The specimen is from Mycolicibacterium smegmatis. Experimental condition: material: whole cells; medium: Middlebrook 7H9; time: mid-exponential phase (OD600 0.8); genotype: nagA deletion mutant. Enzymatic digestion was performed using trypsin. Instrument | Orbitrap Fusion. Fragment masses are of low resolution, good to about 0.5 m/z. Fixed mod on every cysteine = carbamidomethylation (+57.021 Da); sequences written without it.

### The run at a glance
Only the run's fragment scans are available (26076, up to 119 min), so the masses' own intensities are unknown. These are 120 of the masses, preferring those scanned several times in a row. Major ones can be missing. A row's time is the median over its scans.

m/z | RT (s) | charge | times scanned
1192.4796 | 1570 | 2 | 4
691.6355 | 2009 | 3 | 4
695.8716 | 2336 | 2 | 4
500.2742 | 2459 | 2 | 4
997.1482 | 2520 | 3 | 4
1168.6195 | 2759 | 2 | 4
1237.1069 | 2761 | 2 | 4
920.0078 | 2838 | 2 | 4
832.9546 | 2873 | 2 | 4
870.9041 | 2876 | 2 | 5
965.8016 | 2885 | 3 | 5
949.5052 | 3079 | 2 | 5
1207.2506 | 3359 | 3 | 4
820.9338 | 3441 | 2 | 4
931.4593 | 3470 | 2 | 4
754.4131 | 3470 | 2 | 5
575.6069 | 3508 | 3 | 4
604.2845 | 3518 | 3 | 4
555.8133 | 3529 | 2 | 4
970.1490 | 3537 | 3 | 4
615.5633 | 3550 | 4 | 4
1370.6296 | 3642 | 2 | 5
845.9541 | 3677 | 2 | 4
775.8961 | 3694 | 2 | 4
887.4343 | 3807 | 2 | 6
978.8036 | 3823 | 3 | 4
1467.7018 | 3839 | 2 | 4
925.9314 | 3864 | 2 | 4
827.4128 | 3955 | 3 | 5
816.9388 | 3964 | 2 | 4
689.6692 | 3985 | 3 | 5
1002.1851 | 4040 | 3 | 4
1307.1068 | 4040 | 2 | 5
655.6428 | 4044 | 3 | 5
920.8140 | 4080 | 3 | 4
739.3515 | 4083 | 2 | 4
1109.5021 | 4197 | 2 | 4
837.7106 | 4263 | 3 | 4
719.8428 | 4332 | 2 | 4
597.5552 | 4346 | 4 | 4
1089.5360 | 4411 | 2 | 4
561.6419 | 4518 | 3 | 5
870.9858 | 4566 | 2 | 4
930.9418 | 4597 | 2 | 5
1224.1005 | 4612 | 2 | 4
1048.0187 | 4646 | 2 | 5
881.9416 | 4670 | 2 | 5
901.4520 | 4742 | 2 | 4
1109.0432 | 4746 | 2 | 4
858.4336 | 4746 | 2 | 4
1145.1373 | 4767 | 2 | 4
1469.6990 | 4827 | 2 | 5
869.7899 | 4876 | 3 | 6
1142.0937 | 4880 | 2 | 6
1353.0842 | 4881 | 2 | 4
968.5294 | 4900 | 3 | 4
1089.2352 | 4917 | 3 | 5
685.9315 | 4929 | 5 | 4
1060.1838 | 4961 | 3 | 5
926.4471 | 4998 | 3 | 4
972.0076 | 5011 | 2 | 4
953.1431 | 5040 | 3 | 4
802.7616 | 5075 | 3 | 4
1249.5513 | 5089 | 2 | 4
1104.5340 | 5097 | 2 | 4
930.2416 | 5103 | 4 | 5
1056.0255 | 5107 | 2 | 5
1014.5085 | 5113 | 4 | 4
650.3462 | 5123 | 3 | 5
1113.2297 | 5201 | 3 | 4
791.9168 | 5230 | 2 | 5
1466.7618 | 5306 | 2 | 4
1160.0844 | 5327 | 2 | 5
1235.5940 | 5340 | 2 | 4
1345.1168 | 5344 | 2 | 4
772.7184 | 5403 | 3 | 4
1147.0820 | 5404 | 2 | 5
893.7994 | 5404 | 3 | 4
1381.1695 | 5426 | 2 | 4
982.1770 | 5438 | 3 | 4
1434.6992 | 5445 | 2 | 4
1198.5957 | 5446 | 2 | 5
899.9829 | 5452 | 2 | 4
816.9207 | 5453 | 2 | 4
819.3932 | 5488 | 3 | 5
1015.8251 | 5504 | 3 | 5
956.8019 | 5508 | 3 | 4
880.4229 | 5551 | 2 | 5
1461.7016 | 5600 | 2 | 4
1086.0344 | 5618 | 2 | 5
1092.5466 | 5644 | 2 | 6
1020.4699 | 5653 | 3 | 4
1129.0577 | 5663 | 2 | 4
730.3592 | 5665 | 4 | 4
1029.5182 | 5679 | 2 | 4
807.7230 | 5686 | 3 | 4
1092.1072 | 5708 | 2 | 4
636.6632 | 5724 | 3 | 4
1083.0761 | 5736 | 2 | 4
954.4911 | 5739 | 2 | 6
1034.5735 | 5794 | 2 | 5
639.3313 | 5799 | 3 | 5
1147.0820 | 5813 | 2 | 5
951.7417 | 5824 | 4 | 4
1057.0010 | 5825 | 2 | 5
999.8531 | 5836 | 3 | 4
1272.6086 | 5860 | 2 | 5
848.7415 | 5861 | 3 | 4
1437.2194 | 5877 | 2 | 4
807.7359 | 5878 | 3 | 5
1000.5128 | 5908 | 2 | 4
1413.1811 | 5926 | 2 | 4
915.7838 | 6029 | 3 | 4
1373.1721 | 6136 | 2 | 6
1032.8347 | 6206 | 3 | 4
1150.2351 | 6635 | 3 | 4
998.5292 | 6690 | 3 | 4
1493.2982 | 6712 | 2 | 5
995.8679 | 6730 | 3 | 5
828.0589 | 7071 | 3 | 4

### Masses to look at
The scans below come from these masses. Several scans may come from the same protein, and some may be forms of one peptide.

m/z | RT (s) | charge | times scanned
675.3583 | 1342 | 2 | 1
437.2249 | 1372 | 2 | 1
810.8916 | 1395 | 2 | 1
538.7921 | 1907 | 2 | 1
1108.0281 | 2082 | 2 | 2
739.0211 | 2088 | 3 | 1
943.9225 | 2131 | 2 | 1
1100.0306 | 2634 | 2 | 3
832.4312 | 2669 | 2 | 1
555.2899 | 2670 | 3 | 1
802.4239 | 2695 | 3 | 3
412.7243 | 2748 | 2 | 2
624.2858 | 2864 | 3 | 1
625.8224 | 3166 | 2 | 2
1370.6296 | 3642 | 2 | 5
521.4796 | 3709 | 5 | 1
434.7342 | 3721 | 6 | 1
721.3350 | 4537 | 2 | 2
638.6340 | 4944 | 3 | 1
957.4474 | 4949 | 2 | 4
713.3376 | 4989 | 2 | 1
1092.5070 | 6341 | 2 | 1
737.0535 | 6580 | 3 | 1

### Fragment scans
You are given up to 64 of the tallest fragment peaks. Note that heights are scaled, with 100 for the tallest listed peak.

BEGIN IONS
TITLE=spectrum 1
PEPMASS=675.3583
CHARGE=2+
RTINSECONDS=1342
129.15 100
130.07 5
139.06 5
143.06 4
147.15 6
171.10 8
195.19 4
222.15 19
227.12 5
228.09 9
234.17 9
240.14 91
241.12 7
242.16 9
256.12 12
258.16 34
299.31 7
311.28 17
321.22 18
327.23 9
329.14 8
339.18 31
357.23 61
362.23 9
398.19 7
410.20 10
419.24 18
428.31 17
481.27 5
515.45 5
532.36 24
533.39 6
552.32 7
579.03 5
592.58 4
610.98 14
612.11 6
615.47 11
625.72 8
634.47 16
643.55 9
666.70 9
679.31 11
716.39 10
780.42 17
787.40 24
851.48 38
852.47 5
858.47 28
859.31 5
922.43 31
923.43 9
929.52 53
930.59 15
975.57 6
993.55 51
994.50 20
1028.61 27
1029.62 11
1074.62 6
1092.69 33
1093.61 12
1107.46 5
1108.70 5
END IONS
Explained peaks:
y1: 147.15
y2: 234.17
y3: 362.23
y4: 419.24
y5: 532.36
y6: 679.31
y7: 780.42
y8: 851.48
y9: 922.43
y10: 993.55
y11: 1092.69
y12++: 610.98
b2: 258.16
b3: 357.23
b4: 428.31
y1-H2O: 129.15
y5-NH3: 515.45
y10-H2O: 975.57
y11-H2O: 1074.62
b2-H2O: 240.14
b3-H2O: 339.18
b4-H2O: 410.20
b5-H2O: 481.27
b6-H2O: 552.32
a3: 329.14
precursor-H2O++: 666.70
y5 M+1: 533.39
y8 M+1: 852.47
y9 M+1: 923.43
y10 M+1: 994.50
y11 M+1: 1093.61
Peptide candidates:
#1 EKVAAATM[Oxidation]LGQSK [0.99]
Protein: L-glutamate gamma-semialdehyde dehydrogenase (rocA, I7GET1)

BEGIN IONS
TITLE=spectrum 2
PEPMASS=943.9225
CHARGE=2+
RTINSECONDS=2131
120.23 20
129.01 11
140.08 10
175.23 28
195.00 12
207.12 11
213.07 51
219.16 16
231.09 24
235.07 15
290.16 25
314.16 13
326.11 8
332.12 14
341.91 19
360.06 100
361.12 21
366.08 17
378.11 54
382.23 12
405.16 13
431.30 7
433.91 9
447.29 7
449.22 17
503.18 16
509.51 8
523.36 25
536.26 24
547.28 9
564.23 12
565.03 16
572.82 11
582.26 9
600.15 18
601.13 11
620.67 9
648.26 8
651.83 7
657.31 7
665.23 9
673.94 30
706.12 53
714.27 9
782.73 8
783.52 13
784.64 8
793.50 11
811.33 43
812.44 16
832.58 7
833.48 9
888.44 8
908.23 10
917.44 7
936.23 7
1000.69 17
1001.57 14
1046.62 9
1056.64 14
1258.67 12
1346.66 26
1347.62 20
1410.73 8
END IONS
Explained peaks:
y2: 219.16
y3: 366.08
y4: 503.18
y5: 600.15
y11++: 657.31
y12: 1410.73
y12++: 706.12
b2: 231.09
b3: 378.11
y5-H2O: 582.26
y11-H2O++: 648.26
b2-H2O: 213.07
b3-H2O: 360.06
a4: 449.22
b3-H2O M+1: 361.12
Peptide candidates:
#1 ETFVPPTNHTYPHM[Oxidation]EA [0.99]
Protein: L-glutamate gamma-semialdehyde dehydrogenase (rocA, I7GET1)

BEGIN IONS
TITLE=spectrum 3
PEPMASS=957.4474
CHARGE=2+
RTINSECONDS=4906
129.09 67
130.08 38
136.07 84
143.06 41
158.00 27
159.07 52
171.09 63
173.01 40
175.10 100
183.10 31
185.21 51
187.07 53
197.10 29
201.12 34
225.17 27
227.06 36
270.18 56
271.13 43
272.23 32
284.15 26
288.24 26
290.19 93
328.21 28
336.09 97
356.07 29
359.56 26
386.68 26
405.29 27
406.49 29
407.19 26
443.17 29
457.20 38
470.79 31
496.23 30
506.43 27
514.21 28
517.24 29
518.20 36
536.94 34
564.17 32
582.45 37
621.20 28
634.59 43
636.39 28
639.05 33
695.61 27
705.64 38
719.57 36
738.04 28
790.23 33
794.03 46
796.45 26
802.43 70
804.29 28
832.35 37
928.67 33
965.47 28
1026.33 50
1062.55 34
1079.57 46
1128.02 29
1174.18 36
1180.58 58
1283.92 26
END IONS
Explained peaks:
y1: 175.10
y2: 290.19
y3: 405.29
y4: 518.20
y8: 802.43
y9: 965.47
y10: 1079.57
y11: 1180.58
b3: 336.09
b5: 506.43
b6: 621.20
a4: 407.19
Peptide candidates:
#1 YGDVADLTNYGGAVIDDR [0.99]
Protein: L-glutamate gamma-semialdehyde dehydrogenase (rocA, I7GET1)

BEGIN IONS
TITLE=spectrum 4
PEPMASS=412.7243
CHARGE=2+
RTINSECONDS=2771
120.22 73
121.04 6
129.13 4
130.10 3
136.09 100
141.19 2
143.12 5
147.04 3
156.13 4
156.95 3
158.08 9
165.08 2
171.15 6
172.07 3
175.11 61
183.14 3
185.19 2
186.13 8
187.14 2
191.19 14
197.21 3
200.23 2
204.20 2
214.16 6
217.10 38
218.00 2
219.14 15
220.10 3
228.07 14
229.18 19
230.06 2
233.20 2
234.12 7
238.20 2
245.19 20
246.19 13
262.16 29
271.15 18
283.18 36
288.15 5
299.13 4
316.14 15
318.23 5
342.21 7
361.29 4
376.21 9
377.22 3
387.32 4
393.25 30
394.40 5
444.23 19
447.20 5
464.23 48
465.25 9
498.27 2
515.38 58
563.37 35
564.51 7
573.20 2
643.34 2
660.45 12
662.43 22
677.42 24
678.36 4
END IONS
Explained peaks:
y1: 175.11
y2: 246.19
y3: 393.25
y4: 464.23
y5: 563.37
y6: 677.42
b2: 262.16
b3: 361.29
y1-NH3: 158.08
y2-NH3: 229.18
y3-NH3: 376.21
y6-NH3: 660.45
b2-NH3: 245.19
a2: 234.12
y3 M+1: 394.40
y4 M+1: 465.25
y5 M+1: 564.51
y6 M+1: 678.36
Peptide candidates:
#1 FNVAFAR [0.99]
Protein: L-glutamate gamma-semialdehyde dehydrogenase (rocA, I7GET1)

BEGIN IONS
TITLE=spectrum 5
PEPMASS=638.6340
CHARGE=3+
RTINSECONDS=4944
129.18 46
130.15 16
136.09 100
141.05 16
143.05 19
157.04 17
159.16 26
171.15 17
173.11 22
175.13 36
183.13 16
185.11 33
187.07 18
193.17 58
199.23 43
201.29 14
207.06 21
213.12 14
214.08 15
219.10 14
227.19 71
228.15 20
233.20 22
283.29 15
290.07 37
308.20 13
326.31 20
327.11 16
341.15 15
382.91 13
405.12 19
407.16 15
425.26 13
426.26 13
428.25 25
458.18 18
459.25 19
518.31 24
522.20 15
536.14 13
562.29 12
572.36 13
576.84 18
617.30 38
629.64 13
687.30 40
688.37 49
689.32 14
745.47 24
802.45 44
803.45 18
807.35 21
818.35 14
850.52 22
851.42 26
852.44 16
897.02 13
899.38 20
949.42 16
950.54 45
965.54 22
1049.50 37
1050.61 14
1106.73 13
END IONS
The same neutral mass as scan 3, in a different charge state. The peaks in common include that scan's y1, y2, y3, y4, y8 and y9.
Explained peaks:
y1: 175.13
y2: 290.07
y3: 405.12
y4: 518.31
y5: 617.30
y6: 688.37
y7: 745.47
y8: 802.45
y9: 965.54
b9: 949.42
a2: 193.17
a3: 308.20
imm. Y: 136.09
y6 M+1: 689.32
y8 M+1: 803.45
Peptide candidates:
#1 YGDVADLTNYGGAVIDDR [0.99]
Protein: L-glutamate gamma-semialdehyde dehydrogenase (rocA, I7GET1)

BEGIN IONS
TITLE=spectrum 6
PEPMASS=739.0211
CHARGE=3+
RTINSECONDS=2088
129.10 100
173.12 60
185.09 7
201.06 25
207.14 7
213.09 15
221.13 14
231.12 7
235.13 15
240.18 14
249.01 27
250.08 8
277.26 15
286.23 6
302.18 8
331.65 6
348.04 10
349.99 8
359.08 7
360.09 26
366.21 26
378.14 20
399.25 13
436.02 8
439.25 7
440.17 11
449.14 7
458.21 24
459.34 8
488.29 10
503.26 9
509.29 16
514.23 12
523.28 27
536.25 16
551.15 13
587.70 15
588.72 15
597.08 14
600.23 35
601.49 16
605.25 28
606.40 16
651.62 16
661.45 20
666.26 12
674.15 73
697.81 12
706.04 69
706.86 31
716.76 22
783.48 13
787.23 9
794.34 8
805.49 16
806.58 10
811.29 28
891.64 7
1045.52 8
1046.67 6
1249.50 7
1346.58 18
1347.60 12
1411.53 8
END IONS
Relative to scan 2, the neutral mass is about 328.21 Da heavier. The peaks in common include scan 2's y3, y4, y5 and y12++.
Explained peaks:
y3: 366.21
y4: 503.26
y5: 600.23
y12++: 706.04
b4: 458.21
b7: 805.49
b10++: 551.15
y3-H2O: 348.04
b4-H2O: 440.17
a2: 173.12
b2 or y2-H2O: 201.06
b4 M+1: 459.34
b7 M+1: 806.58
Peptide candidates:
#1 SIKETFVPPTNHTYPHM[Oxidation]EA [0.90]
Protein: L-glutamate gamma-semialdehyde dehydrogenase (rocA, I7GET1)

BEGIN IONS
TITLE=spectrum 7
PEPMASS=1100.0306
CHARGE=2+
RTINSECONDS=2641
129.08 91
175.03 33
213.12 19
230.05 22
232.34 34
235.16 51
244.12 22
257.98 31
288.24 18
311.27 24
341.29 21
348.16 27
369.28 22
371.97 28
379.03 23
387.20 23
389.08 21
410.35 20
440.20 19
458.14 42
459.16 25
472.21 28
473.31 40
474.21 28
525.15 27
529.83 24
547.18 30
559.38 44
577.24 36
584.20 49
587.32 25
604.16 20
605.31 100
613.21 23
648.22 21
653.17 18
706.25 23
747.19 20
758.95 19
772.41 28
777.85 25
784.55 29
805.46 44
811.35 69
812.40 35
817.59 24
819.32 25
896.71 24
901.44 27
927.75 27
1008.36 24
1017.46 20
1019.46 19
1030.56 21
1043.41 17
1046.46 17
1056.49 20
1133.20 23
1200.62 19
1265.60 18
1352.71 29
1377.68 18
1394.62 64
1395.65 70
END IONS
Relative to scan 6, this peptide measures about 15.99 Da lighter. Shared peaks include scan 6's b4 and b7. Moved by the same mass: that scan's y5 to 584.20.
Explained peaks:
y5: 584.20
y6: 747.19
y10: 1200.62
y12: 1394.62
y18++: 1056.49
b4: 458.14
b5: 559.38
b6: 706.25
b7: 805.46
y12-NH3: 1377.68
b3-H2O: 311.27
b4-H2O: 440.20
Peptide candidates:
#1 SIKETFVPPTNHTYPHMEA [0.90]
Protein: L-glutamate gamma-semialdehyde dehydrogenase (rocA, I7GET1)

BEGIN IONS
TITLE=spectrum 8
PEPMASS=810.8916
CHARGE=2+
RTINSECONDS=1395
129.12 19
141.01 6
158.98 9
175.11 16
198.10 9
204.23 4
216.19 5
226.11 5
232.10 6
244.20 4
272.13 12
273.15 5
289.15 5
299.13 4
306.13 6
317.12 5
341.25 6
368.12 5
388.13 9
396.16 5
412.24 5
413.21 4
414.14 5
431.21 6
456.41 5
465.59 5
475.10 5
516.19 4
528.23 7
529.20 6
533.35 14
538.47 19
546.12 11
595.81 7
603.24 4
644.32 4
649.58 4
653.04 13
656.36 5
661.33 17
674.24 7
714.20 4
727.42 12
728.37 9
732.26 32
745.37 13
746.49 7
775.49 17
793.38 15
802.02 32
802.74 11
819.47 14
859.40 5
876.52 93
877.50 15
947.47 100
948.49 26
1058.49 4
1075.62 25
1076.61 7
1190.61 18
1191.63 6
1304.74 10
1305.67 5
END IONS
Explained peaks:
y1: 175.11
y2: 306.13
y4: 533.35
y5: 661.33
y6: 732.26
y7: 819.47
y8: 876.52
y9: 947.47
y10: 1075.62
y10++: 538.47
y11: 1190.61
y11++: 595.81
y12: 1304.74
y12++: 653.04
y15++: 775.49
b2: 158.98
b3: 216.19
b4: 317.12
b5: 431.21
b6: 546.12
b7: 674.24
b8: 745.37
y4-NH3: 516.19
y8-NH3: 859.40
y10-NH3: 1058.49
b2-H2O: 141.01
b3-H2O: 198.10
b4-H2O: 299.13
b5-NH3: 414.14
b6-H2O: 528.23
b7-H2O: 656.36
b8-H2O: 727.42
precursor-H2O++: 802.02
precursor-NH3++: 802.74
b8 M+1: 746.49
y8 M+1: 877.50
y9 M+1: 948.49
y10 M+1: 1076.61
y11 M+1: 1191.63
y12 M+1: 1305.67
Peptide candidates:
#1 ASGTNDKAGSAQNLMR [0.99]
Protein: L-glutamate gamma-semialdehyde dehydrogenase (rocA, I7GET1)

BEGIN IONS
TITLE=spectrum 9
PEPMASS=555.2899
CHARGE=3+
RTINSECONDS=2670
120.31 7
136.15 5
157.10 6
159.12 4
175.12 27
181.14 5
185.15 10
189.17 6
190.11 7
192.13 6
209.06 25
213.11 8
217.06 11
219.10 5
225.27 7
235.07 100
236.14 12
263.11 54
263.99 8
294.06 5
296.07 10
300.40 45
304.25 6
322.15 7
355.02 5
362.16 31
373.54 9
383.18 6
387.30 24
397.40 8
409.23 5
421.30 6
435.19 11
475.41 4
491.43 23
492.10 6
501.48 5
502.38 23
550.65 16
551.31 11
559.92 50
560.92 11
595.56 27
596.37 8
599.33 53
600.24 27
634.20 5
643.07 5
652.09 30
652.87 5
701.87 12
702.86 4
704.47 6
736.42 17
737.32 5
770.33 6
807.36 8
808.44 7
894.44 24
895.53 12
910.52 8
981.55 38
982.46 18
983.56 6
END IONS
Explained peaks:
y1: 175.12
y3: 387.30
y4: 502.38
y5: 599.33
y5++: 300.40
y6: 736.42
y7: 807.36
y8: 894.44
y9: 981.55
y9++: 491.43
y10++: 559.92
y10+++: 373.54
y11++: 595.56
y11+++: 397.40
y12++: 652.09
y12+++: 435.19
y13++: 701.87
b2: 263.11
b3: 362.16
b4: 475.41
b7: 770.33
y1-H2O: 157.10
b9-H2O: 910.52
a2: 235.07
y5 M+1: 600.24
y6 M+1: 737.32
y8 M+1: 895.53
y9 M+1: 982.46
Peptide candidates:
#1 DFVLAHSSAHPDVLR [0.99]
Protein: L-glutamate gamma-semialdehyde dehydrogenase (rocA, I7GET1)

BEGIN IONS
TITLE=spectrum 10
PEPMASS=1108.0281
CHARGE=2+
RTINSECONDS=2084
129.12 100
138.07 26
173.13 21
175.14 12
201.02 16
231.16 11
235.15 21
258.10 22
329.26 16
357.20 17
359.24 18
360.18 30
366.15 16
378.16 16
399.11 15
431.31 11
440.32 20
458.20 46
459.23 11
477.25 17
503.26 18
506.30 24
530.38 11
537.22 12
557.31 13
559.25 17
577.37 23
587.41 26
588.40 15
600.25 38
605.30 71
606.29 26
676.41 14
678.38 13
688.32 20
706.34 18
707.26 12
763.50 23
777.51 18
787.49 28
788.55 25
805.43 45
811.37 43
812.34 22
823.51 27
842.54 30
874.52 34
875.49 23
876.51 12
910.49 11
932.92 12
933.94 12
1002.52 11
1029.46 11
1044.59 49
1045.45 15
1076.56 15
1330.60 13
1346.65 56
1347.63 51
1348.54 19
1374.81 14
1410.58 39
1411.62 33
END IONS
The same neutral mass as scan 6, at another charge and at about the same time. Shared peaks include scan 6's b4, b7, y3, y4 and y5.
Explained peaks:
y3: 366.15
y4: 503.26
y5: 600.25
y12: 1410.58
b3: 329.26
b4: 458.20
b5: 559.25
b6: 706.34
b7: 805.43
b12++: 676.41
b4-H2O: 440.32
b6-H2O: 688.32
b7-H2O: 787.49
a2: 173.13
a6: 678.38
a7: 777.51
a8: 874.52
b2 or y2-H2O: 201.02
b4 M+1: 459.23
y12 M+1: 1411.62
Peptide candidates:
#1 SIKETFVPPTNHTYPHM[Oxidation]EA [0.99]
Protein: L-glutamate gamma-semialdehyde dehydrogenase (rocA, I7GET1)

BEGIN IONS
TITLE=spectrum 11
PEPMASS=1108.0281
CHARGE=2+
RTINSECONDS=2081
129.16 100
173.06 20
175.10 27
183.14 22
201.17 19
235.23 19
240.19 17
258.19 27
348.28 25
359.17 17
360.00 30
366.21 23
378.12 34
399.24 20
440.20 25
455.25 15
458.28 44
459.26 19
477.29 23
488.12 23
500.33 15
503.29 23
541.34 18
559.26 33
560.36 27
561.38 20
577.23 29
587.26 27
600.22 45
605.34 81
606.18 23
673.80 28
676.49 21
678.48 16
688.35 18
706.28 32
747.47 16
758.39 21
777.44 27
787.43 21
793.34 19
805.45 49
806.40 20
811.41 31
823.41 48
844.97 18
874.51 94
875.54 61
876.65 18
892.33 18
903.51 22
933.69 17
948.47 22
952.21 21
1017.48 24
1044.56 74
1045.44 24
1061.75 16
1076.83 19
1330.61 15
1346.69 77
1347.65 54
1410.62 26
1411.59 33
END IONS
The same precursor as scan 10 and at about the same time. Recurring here: scan 10's b5, b6, b7, b12++, y3, y4, y5 and y12.
Explained peaks:
y3: 366.21
y4: 503.29
y5: 600.22
y12: 1410.62
b2: 201.17
b4: 458.28
b5: 559.26
b6: 706.28
b7: 805.45
b9++: 500.33
b12++: 676.49
b2-H2O: 183.14
b4-H2O: 440.20
b5-H2O: 541.34
b6-H2O: 688.35
b7-H2O: 787.43
a2: 173.06
a7: 777.44
a8: 874.51
b4 M+1: 459.26
b7 M+1: 806.40
Peptide candidates:
#1 SIKETFVPPTNHTYPHM[Oxidation]EA [0.99]
Protein: L-glutamate gamma-semialdehyde dehydrogenase (rocA, I7GET1)

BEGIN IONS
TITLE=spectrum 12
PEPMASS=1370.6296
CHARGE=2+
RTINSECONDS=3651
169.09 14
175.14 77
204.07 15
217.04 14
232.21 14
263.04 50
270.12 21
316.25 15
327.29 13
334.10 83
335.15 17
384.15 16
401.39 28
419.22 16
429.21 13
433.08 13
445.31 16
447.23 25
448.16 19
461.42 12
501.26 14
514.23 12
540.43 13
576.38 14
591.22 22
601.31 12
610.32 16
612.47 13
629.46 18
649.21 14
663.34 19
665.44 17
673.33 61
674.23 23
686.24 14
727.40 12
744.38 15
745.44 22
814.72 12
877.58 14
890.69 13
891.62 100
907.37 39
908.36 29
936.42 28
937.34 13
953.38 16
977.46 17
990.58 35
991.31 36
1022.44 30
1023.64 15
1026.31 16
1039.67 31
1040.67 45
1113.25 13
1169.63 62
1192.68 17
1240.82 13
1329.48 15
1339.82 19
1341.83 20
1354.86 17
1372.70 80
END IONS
Explained peaks:
y1: 175.14
y5: 576.38
y6: 673.33
y7: 744.38
y8: 907.37
y9: 1022.44
y19++: 1039.67
b2: 263.04
b3: 334.10
b4: 447.23
b6: 663.34
y4-H2O: 501.26
y7-NH3: 727.40
b4-H2O: 429.21
a4: 419.22
y6 M+1: 674.23
y8 M+1: 908.36
Peptide candidates:
#1 M[Oxidation]DAITDVPTPANEPIHDYAPGSQER [0.90]
Protein: L-glutamate gamma-semialdehyde dehydrogenase (rocA, I7GET1)

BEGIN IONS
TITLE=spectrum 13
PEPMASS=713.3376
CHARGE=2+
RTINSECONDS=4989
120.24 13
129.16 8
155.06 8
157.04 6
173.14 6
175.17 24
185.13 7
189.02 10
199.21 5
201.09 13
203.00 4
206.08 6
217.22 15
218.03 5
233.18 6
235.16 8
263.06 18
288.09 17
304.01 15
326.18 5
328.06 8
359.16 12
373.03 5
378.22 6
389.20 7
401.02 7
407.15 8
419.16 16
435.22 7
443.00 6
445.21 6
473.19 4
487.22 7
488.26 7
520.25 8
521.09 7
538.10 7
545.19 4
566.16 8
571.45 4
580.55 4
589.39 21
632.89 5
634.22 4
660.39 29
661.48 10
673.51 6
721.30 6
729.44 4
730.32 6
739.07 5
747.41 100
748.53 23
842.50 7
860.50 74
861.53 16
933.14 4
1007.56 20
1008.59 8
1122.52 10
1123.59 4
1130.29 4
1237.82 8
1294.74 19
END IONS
Explained peaks:
y1: 175.17
y2: 288.09
y3: 359.16
y4: 488.26
y5: 589.39
y6: 660.39
y7: 747.41
y8: 860.50
y9: 1007.56
y10: 1122.52
y12: 1294.74
b2: 189.02
b3: 304.01
b4: 419.16
b5: 566.16
y1-H2O: 157.04
y5-H2O: 571.45
y7-H2O: 729.44
y7-NH3: 730.32
y8-H2O: 842.50
b4-H2O: 401.02
a5: 538.10
imm. F: 120.24
y6 M+1: 661.48
y7 M+1: 748.53
y8 M+1: 861.53
y9 M+1: 1008.59
y10 M+1: 1123.59
Peptide candidates:
#1 MGDDFLSATEALR [0.99]
Protein: L-glutamate gamma-semialdehyde dehydrogenase (rocA, I7GET1)

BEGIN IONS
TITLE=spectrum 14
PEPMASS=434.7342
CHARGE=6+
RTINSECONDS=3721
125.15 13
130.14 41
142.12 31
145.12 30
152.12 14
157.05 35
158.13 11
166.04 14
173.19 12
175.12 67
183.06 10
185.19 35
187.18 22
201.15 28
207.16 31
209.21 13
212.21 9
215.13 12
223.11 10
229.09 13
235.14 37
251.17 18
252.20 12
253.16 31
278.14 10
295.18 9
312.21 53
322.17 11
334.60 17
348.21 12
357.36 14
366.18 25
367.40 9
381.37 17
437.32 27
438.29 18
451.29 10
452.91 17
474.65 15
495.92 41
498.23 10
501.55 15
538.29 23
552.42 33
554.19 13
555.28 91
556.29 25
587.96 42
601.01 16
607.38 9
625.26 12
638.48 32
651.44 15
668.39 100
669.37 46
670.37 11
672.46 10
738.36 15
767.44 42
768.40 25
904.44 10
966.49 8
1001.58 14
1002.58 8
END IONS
Explained peaks:
y1: 175.12
y2: 312.21
y4: 498.23
y5: 555.28
y5++: 278.14
y6: 668.39
y7: 767.44
y8: 904.44
y9: 1001.58
b2: 215.13
y2-NH3: 295.18
y5-NH3: 538.29
a2: 187.18
y1-H2O or y2++: 157.05
y5 M+1: 556.29
y6 M+1: 669.37
y7 M+1: 768.40
y9 M+1: 1002.58
Peptide candidates:
#1 LTTALHDLASTHIDLPHVIGGEHR [0.90]
Protein: L-glutamate gamma-semialdehyde dehydrogenase (rocA, I7GET1)

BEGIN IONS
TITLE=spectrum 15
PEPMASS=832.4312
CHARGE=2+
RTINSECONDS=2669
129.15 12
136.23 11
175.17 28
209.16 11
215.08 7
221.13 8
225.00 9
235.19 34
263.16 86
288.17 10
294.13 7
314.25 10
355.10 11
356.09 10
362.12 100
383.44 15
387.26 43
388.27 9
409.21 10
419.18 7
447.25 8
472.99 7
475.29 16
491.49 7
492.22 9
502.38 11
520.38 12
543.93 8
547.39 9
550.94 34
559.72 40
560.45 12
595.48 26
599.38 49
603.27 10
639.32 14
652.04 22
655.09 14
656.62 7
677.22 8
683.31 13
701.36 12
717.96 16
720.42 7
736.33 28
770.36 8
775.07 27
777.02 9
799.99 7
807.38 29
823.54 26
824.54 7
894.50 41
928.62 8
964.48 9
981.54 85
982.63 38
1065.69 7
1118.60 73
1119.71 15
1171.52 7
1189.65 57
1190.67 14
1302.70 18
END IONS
The same neutral mass as scan 9, at another charge and at about the same time. Recurring here: that scan's y6, y7, y8, y9, y9++, y10++, y11++ and y12++.
Explained peaks:
y1: 175.17
y2: 288.17
y3: 387.26
y4: 502.38
y5: 599.38
y6: 736.33
y7: 807.38
y8: 894.50
y9: 981.54
y9++: 491.49
y10: 1118.60
y10++: 559.72
y11: 1189.65
y11++: 595.48
y12: 1302.70
y12++: 652.04
y13++: 701.36
y14++: 775.07
b2: 263.16
b3: 362.12
b4: 475.29
b6: 683.31
b7: 770.36
b9: 928.62
b10: 1065.69
b12++: 639.32
y9-NH3: 964.48
y10-H2O++: 550.94
y11-H2O: 1171.52
a2: 235.19
a4: 447.25
precursor-H2O++: 823.54
y3 M+1: 388.27
y9 M+1: 982.63
y10 M+1: 1119.71
y11 M+1: 1190.67
Peptide candidates:
#1 DFVLAHSSAHPDVLR [0.99]
Protein: L-glutamate gamma-semialdehyde dehydrogenase (rocA, I7GET1)

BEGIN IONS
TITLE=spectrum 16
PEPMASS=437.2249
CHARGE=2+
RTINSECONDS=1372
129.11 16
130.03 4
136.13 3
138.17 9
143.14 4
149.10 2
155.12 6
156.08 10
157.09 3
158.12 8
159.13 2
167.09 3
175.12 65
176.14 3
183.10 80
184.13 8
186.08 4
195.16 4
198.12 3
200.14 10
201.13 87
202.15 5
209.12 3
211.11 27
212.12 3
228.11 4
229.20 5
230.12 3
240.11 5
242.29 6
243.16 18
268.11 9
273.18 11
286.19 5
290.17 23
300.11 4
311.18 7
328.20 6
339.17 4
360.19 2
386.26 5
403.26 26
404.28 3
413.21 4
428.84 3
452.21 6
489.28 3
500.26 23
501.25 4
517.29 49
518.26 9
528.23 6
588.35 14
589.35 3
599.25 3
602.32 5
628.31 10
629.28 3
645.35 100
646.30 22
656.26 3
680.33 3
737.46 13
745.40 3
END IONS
Explained peaks:
y1: 175.12
y2: 290.17
y3: 403.26
y4: 517.29
y5: 588.35
y6: 645.35
b2: 229.20
b3: 286.19
y1-NH3: 158.12
y2-NH3: 273.18
y3-NH3: 386.26
y4-NH3: 500.26
y6-NH3: 628.31
b2-H2O: 211.11
b3-H2O: 268.11
b4-H2O: 339.17
a2: 201.13
y3 M+1: 404.28
y4-NH3 M+1: 501.25
y4 M+1: 518.26
y5 M+1: 589.35
y6-NH3 M+1: 629.28
y6 M+1: 646.30
Peptide candidates:
#1 EVGANIDR [0.99]
Protein: L-glutamate gamma-semialdehyde dehydrogenase (rocA, I7GET1)

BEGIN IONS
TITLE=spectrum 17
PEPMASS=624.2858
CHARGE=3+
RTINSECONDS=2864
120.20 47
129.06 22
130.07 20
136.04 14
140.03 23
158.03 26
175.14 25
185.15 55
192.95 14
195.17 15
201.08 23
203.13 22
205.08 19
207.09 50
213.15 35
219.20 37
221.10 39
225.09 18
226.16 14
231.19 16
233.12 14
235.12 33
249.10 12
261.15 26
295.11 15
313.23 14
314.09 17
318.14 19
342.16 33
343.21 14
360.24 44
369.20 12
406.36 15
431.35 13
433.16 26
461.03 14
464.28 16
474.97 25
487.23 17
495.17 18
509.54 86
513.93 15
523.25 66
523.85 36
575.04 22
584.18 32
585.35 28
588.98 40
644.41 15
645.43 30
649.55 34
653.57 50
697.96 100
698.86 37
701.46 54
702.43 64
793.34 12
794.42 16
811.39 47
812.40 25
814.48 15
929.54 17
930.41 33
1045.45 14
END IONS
Compared with scan 2, the neutral mass is about 15.99 Da lighter. Shared peaks include that scan's b2 and y2. Shifted by that mass, divided by the ion's charge: that scan's y4 to 487.23, y5 to 584.18, y11++ to 649.55, y12++ to 697.96.
Explained peaks:
y2: 219.20
y4: 487.23
y5: 584.18
y11++: 649.55
y12++: 697.96
b2: 231.19
b11++: 644.41
y2-H2O: 201.08
a2: 203.13
imm. F: 120.20
imm. Y: 136.04
Peptide candidates:
#1 ETFVPPTNHTYPHMEA [0.90]
Protein: L-glutamate gamma-semialdehyde dehydrogenase (rocA, I7GET1)

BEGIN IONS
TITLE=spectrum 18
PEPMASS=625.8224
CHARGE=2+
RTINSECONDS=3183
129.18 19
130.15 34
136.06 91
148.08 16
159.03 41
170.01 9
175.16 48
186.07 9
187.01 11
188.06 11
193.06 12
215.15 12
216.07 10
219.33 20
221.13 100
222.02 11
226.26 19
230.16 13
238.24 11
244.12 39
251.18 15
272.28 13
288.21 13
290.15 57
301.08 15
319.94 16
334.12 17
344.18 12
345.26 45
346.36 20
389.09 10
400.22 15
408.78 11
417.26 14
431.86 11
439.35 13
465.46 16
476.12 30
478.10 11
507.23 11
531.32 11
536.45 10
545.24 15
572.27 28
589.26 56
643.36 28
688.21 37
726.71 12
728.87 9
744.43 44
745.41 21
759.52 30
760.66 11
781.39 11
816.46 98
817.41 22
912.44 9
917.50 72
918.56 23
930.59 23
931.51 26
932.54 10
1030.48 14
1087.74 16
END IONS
Explained peaks:
y1: 175.16
y2: 290.15
y4: 476.12
y5: 589.26
y6: 688.21
y7: 759.52
y8: 816.46
y8++: 408.78
y9: 917.50
y10: 1030.48
y11: 1087.74
b2: 221.13
b3: 334.12
y5-NH3: 572.27
b4-H2O: 417.26
b6-H2O: 545.24
a2: 193.06
y7 M+1: 760.66
y8 M+1: 817.41
y9 M+1: 918.56
Peptide candidates:
#1 YGLTGAVIADDR [0.99]
Protein: L-glutamate gamma-semialdehyde dehydrogenase (rocA, I7GET1)

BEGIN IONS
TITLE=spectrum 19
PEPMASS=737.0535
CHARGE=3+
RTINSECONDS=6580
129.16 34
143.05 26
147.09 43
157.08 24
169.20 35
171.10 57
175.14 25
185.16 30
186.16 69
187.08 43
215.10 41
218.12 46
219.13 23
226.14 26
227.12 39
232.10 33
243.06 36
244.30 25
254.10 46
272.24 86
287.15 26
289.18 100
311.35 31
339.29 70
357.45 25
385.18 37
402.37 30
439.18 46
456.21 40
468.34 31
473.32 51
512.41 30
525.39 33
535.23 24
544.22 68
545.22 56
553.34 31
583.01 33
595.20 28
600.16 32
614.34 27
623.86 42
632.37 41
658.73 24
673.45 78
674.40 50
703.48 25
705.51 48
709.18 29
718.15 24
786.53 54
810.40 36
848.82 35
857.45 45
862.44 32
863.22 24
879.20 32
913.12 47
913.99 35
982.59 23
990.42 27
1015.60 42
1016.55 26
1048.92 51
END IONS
Explained peaks:
y1: 147.09
y2: 218.12
y3: 289.18
y4: 402.37
y5: 473.32
y7: 673.45
y8: 786.53
y9: 857.45
y11: 1015.60
y15++: 705.51
y18++: 862.44
y19++: 913.12
y22++: 1048.92
b2: 171.10
b3: 272.24
b4: 385.18
b3-H2O: 254.10
b10-H2O: 990.42
b15-H2O++: 703.48
a2: 143.05
y6 or y12++: 544.22
y11 M+1: 1016.55
Peptide candidates:
#1 LGTLTNAEHADASAAIEAAIAAK [0.99]
Protein: L-glutamate gamma-semialdehyde dehydrogenase (rocA, I7GET1)

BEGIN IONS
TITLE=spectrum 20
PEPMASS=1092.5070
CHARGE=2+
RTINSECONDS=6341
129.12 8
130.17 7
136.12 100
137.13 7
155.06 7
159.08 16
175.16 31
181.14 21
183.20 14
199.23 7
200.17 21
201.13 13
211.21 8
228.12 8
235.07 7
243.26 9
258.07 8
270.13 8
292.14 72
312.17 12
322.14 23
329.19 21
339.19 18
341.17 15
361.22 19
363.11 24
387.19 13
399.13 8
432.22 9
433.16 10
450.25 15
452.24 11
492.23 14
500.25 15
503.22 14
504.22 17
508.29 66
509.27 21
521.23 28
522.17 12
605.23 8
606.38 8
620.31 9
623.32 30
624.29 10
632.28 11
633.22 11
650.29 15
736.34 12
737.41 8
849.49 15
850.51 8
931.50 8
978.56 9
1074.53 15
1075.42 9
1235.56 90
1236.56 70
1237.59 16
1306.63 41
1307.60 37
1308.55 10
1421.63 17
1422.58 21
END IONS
Explained peaks:
y1: 175.16
y2: 361.22
y3: 508.29
y4: 623.32
y5: 736.34
y6: 849.49
y7: 978.56
y9: 1235.56
y10: 1306.63
y11: 1421.63
b3: 322.14
b4: 450.25
b5: 521.23
b6: 650.29
y4-H2O: 605.23
b4-H2O: 432.22
b4-NH3: 433.16
b5-H2O: 503.22
b5-NH3: 504.22
b6-H2O: 632.28
b9-H2O: 931.50
imm. Y: 136.12
y3 M+1: 509.27
b5 M+1: 522.17
y4 M+1: 624.29
y6 M+1: 850.51
y9 M+1: 1236.56
y10 M+1: 1307.60
Peptide candidates:
#1 SAYQAEIDAPCELIDFWR [0.99]
Protein: L-glutamate gamma-semialdehyde dehydrogenase (rocA, I7GET1)

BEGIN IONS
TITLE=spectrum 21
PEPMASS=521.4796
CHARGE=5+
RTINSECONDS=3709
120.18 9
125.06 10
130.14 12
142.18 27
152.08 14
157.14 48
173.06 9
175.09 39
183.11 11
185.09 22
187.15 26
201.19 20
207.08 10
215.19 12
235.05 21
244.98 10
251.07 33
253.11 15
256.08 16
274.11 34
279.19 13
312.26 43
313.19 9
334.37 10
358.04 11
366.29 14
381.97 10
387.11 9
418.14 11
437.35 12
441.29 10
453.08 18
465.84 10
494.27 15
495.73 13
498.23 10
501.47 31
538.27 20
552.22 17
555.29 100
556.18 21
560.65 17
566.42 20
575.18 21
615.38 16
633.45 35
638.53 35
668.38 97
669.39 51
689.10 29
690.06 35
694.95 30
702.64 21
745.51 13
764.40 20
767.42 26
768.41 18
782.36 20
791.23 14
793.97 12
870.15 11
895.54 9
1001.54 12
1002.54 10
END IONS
Same neutral mass as scan 14, at another charge and at about the same time. The peaks in common include that scan's b2, y1, y2, y4, y5, y6, y7 and y9.
Explained peaks:
y1: 175.09
y2: 312.26
y3: 441.29
y4: 498.23
y5: 555.29
y6: 668.38
y7: 767.42
y9: 1001.54
y9++: 501.47
y11++: 615.38
y13+++: 494.27
y16++: 870.15
b2: 215.19
b14++: 745.51
y1-H2O: 157.14
y5-NH3: 538.27
a2: 187.15
y5 M+1: 556.18
y6 M+1: 669.39
y9 M+1: 1002.54
Peptide candidates:
#1 LTTALHDLASTHIDLPHVIGGEHR [0.99]
Protein: L-glutamate gamma-semialdehyde dehydrogenase (rocA, I7GET1)

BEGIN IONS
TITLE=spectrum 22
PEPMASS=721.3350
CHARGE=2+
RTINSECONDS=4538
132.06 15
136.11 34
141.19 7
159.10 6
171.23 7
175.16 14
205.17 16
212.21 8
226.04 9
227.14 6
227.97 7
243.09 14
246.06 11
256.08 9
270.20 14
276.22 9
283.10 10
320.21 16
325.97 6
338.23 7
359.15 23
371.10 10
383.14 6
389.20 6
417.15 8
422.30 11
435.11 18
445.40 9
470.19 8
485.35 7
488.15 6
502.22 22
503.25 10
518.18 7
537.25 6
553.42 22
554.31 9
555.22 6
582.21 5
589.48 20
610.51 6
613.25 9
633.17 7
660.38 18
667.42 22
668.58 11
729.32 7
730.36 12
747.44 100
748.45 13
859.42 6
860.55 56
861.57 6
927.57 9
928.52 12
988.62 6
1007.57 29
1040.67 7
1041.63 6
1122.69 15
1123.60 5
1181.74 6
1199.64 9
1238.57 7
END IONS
Against scan 13, this peptide measures about 15.99 Da heavier. The peaks in common include that scan's y1, y3, y5, y6, y7, y8, y9 and y10. Shifted by that mass: scan 13's b2 to 205.17, b3 to 320.21, b4 to 435.11, b5 to 582.21.
Explained peaks:
y1: 175.16
y3: 359.15
y5: 589.48
y6: 660.38
y7: 747.44
y8: 860.55
y9: 1007.57
y10: 1122.69
b2: 205.17
b3: 320.21
b4: 435.11
b5: 582.21
y2-H2O: 270.20
y7-NH3: 730.36
b4-H2O: 417.15
y7 M+1: 748.45
y8 M+1: 861.57
y10 M+1: 1123.60
Peptide candidates:
#1 M[Oxidation]GDDFLSATEALR [0.99]
Protein: L-glutamate gamma-semialdehyde dehydrogenase (rocA, I7GET1)

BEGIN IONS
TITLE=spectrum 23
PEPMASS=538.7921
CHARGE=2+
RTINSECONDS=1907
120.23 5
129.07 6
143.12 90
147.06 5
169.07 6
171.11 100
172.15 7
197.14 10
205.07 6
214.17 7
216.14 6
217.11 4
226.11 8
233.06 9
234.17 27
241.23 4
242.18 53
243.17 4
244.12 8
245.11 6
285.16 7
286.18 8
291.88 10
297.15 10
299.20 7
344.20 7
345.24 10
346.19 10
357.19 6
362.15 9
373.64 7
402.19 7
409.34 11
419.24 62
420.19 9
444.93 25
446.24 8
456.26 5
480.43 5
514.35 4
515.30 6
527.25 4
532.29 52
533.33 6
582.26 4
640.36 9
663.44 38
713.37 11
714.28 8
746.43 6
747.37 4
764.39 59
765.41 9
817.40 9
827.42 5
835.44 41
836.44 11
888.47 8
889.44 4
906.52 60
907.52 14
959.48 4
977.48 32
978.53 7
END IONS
Relative to scan 1, this peptide measures about 273.13 Da lighter. Recurring here: that scan's y1, y2, y3, y4 and y5.
Explained peaks:
y1: 147.06
y2: 234.17
y3: 362.15
y4: 419.24
y5: 532.29
y6: 663.44
y7: 764.39
y8: 835.44
y9: 906.52
y10: 977.48
b2: 171.11
b3: 242.18
y1-H2O: 129.07
y2-H2O: 216.14
y3-H2O: 344.20
y3-NH3: 345.24
y4-NH3: 402.19
y5-H2O: 514.35
y5-NH3: 515.30
y7-H2O: 746.43
y8-H2O: 817.40
y8-H2O++: 409.34
y9-H2O: 888.47
y9-H2O++: 444.93
y10-H2O: 959.48
b6-H2O: 527.25
b7-H2O: 640.36
a2: 143.12
a3: 214.17
a4: 285.16
y4 M+1: 420.19
y5 M+1: 533.33
y7 M+1: 765.41
y8 M+1: 836.44
y9 M+1: 907.52
y10 M+1: 978.53
Peptide candidates:
#1 VAAATMLGQSK [0.99]
Protein: L-glutamate gamma-semialdehyde dehydrogenase (rocA, I7GET1)

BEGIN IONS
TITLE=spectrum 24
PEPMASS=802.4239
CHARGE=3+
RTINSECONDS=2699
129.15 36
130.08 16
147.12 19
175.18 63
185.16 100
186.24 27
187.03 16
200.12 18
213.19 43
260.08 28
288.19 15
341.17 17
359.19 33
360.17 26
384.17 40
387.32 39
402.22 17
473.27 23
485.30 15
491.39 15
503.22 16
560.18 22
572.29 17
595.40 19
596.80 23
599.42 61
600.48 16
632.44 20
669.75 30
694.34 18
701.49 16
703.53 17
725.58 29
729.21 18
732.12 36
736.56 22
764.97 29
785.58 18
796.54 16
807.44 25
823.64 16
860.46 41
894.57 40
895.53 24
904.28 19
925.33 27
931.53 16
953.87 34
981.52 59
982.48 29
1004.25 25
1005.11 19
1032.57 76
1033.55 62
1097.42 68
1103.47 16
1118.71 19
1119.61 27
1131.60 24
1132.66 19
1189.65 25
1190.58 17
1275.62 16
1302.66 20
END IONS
Compared with scan 9, the neutral mass is about 741.40 Da heavier. The peaks in common include that scan's y5, y6, y7, y8, y9, y9++, y11++ and y13++.
Explained peaks:
y1: 175.18
y2: 288.19
y3: 387.32
y5: 599.42
y6: 736.56
y7: 807.44
y8: 894.57
y9: 981.52
y9++: 491.39
y10: 1118.71
y11: 1189.65
y11++: 595.40
y12: 1302.66
y13++: 701.49
y17++: 925.33
y18++: 953.87
y19++: 1004.25
y19+++: 669.75
y21++: 1097.42
y21+++: 732.12
y22+++: 764.97
b2: 213.19
b18++: 904.28
y4-NH3: 485.30
y15-H2O++: 823.64
a2: 185.16
precursor-H2O+++: 796.54
y5 M+1: 600.48
y8 M+1: 895.53
y9 M+1: 982.48
y11 M+1: 1190.58
Peptide candidates:
#1 LVGETGGKDFVLAHSSAHPDVLR [0.99]
Protein: L-glutamate gamma-semialdehyde dehydrogenase (rocA, I7GET1)

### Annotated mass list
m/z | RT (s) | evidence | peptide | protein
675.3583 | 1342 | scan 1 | EKVAAATM[Oxidation]LGQSK | rocA
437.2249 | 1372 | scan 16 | EVGANIDR | rocA
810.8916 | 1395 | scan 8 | ASGTNDKAGSAQNLMR | rocA
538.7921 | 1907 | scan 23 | VAAATMLGQSK | rocA
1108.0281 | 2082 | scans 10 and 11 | SIKETFVPPTNHTYPHM[Oxidation]EA | rocA
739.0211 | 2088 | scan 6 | SIKETFVPPTNHTYPHM[Oxidation]EA | rocA
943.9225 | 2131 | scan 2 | ETFVPPTNHTYPHM[Oxidation]EA | rocA
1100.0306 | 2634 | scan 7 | SIKETFVPPTNHTYPHMEA | rocA
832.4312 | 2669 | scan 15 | DFVLAHSSAHPDVLR | rocA
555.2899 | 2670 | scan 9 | DFVLAHSSAHPDVLR | rocA
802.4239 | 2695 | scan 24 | LVGETGGKDFVLAHSSAHPDVLR | rocA
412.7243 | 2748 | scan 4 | FNVAFAR | rocA
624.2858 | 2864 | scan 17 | ETFVPPTNHTYPHMEA | rocA
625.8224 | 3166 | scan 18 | YGLTGAVIADDR | rocA
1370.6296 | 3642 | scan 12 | M[Oxidation]DAITDVPTPANEPIHDYAPGSQER | rocA
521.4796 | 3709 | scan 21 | LTTALHDLASTHIDLPHVIGGEHR | rocA
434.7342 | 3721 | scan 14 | LTTALHDLASTHIDLPHVIGGEHR | rocA
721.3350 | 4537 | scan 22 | M[Oxidation]GDDFLSATEALR | rocA
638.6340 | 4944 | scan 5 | YGDVADLTNYGGAVIDDR | rocA
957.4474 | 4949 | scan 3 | YGDVADLTNYGGAVIDDR | rocA
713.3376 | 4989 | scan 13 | MGDDFLSATEALR | rocA
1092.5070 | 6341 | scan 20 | SAYQAEIDAPCELIDFWR | rocA
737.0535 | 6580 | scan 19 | LGTLTNAEHADASAAIEAAIAAK | rocA

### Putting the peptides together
- Scans 1, 2, 3, 4, 5, 6, 7, 8, 9, 10, 11, 12, 13, 14, 15, 16, 17, 18, 19, 20, 21, 22, 23 and 24: 16 peptides of L-glutamate gamma-semialdehyde dehydrogenase (rocA, I7GET1). These scans cover residues 1-25, 28-51, 70-92, 120-157, 276-283, 290-312, 343-373, 454-465, 503-518 and 524-542 of its 542 residues.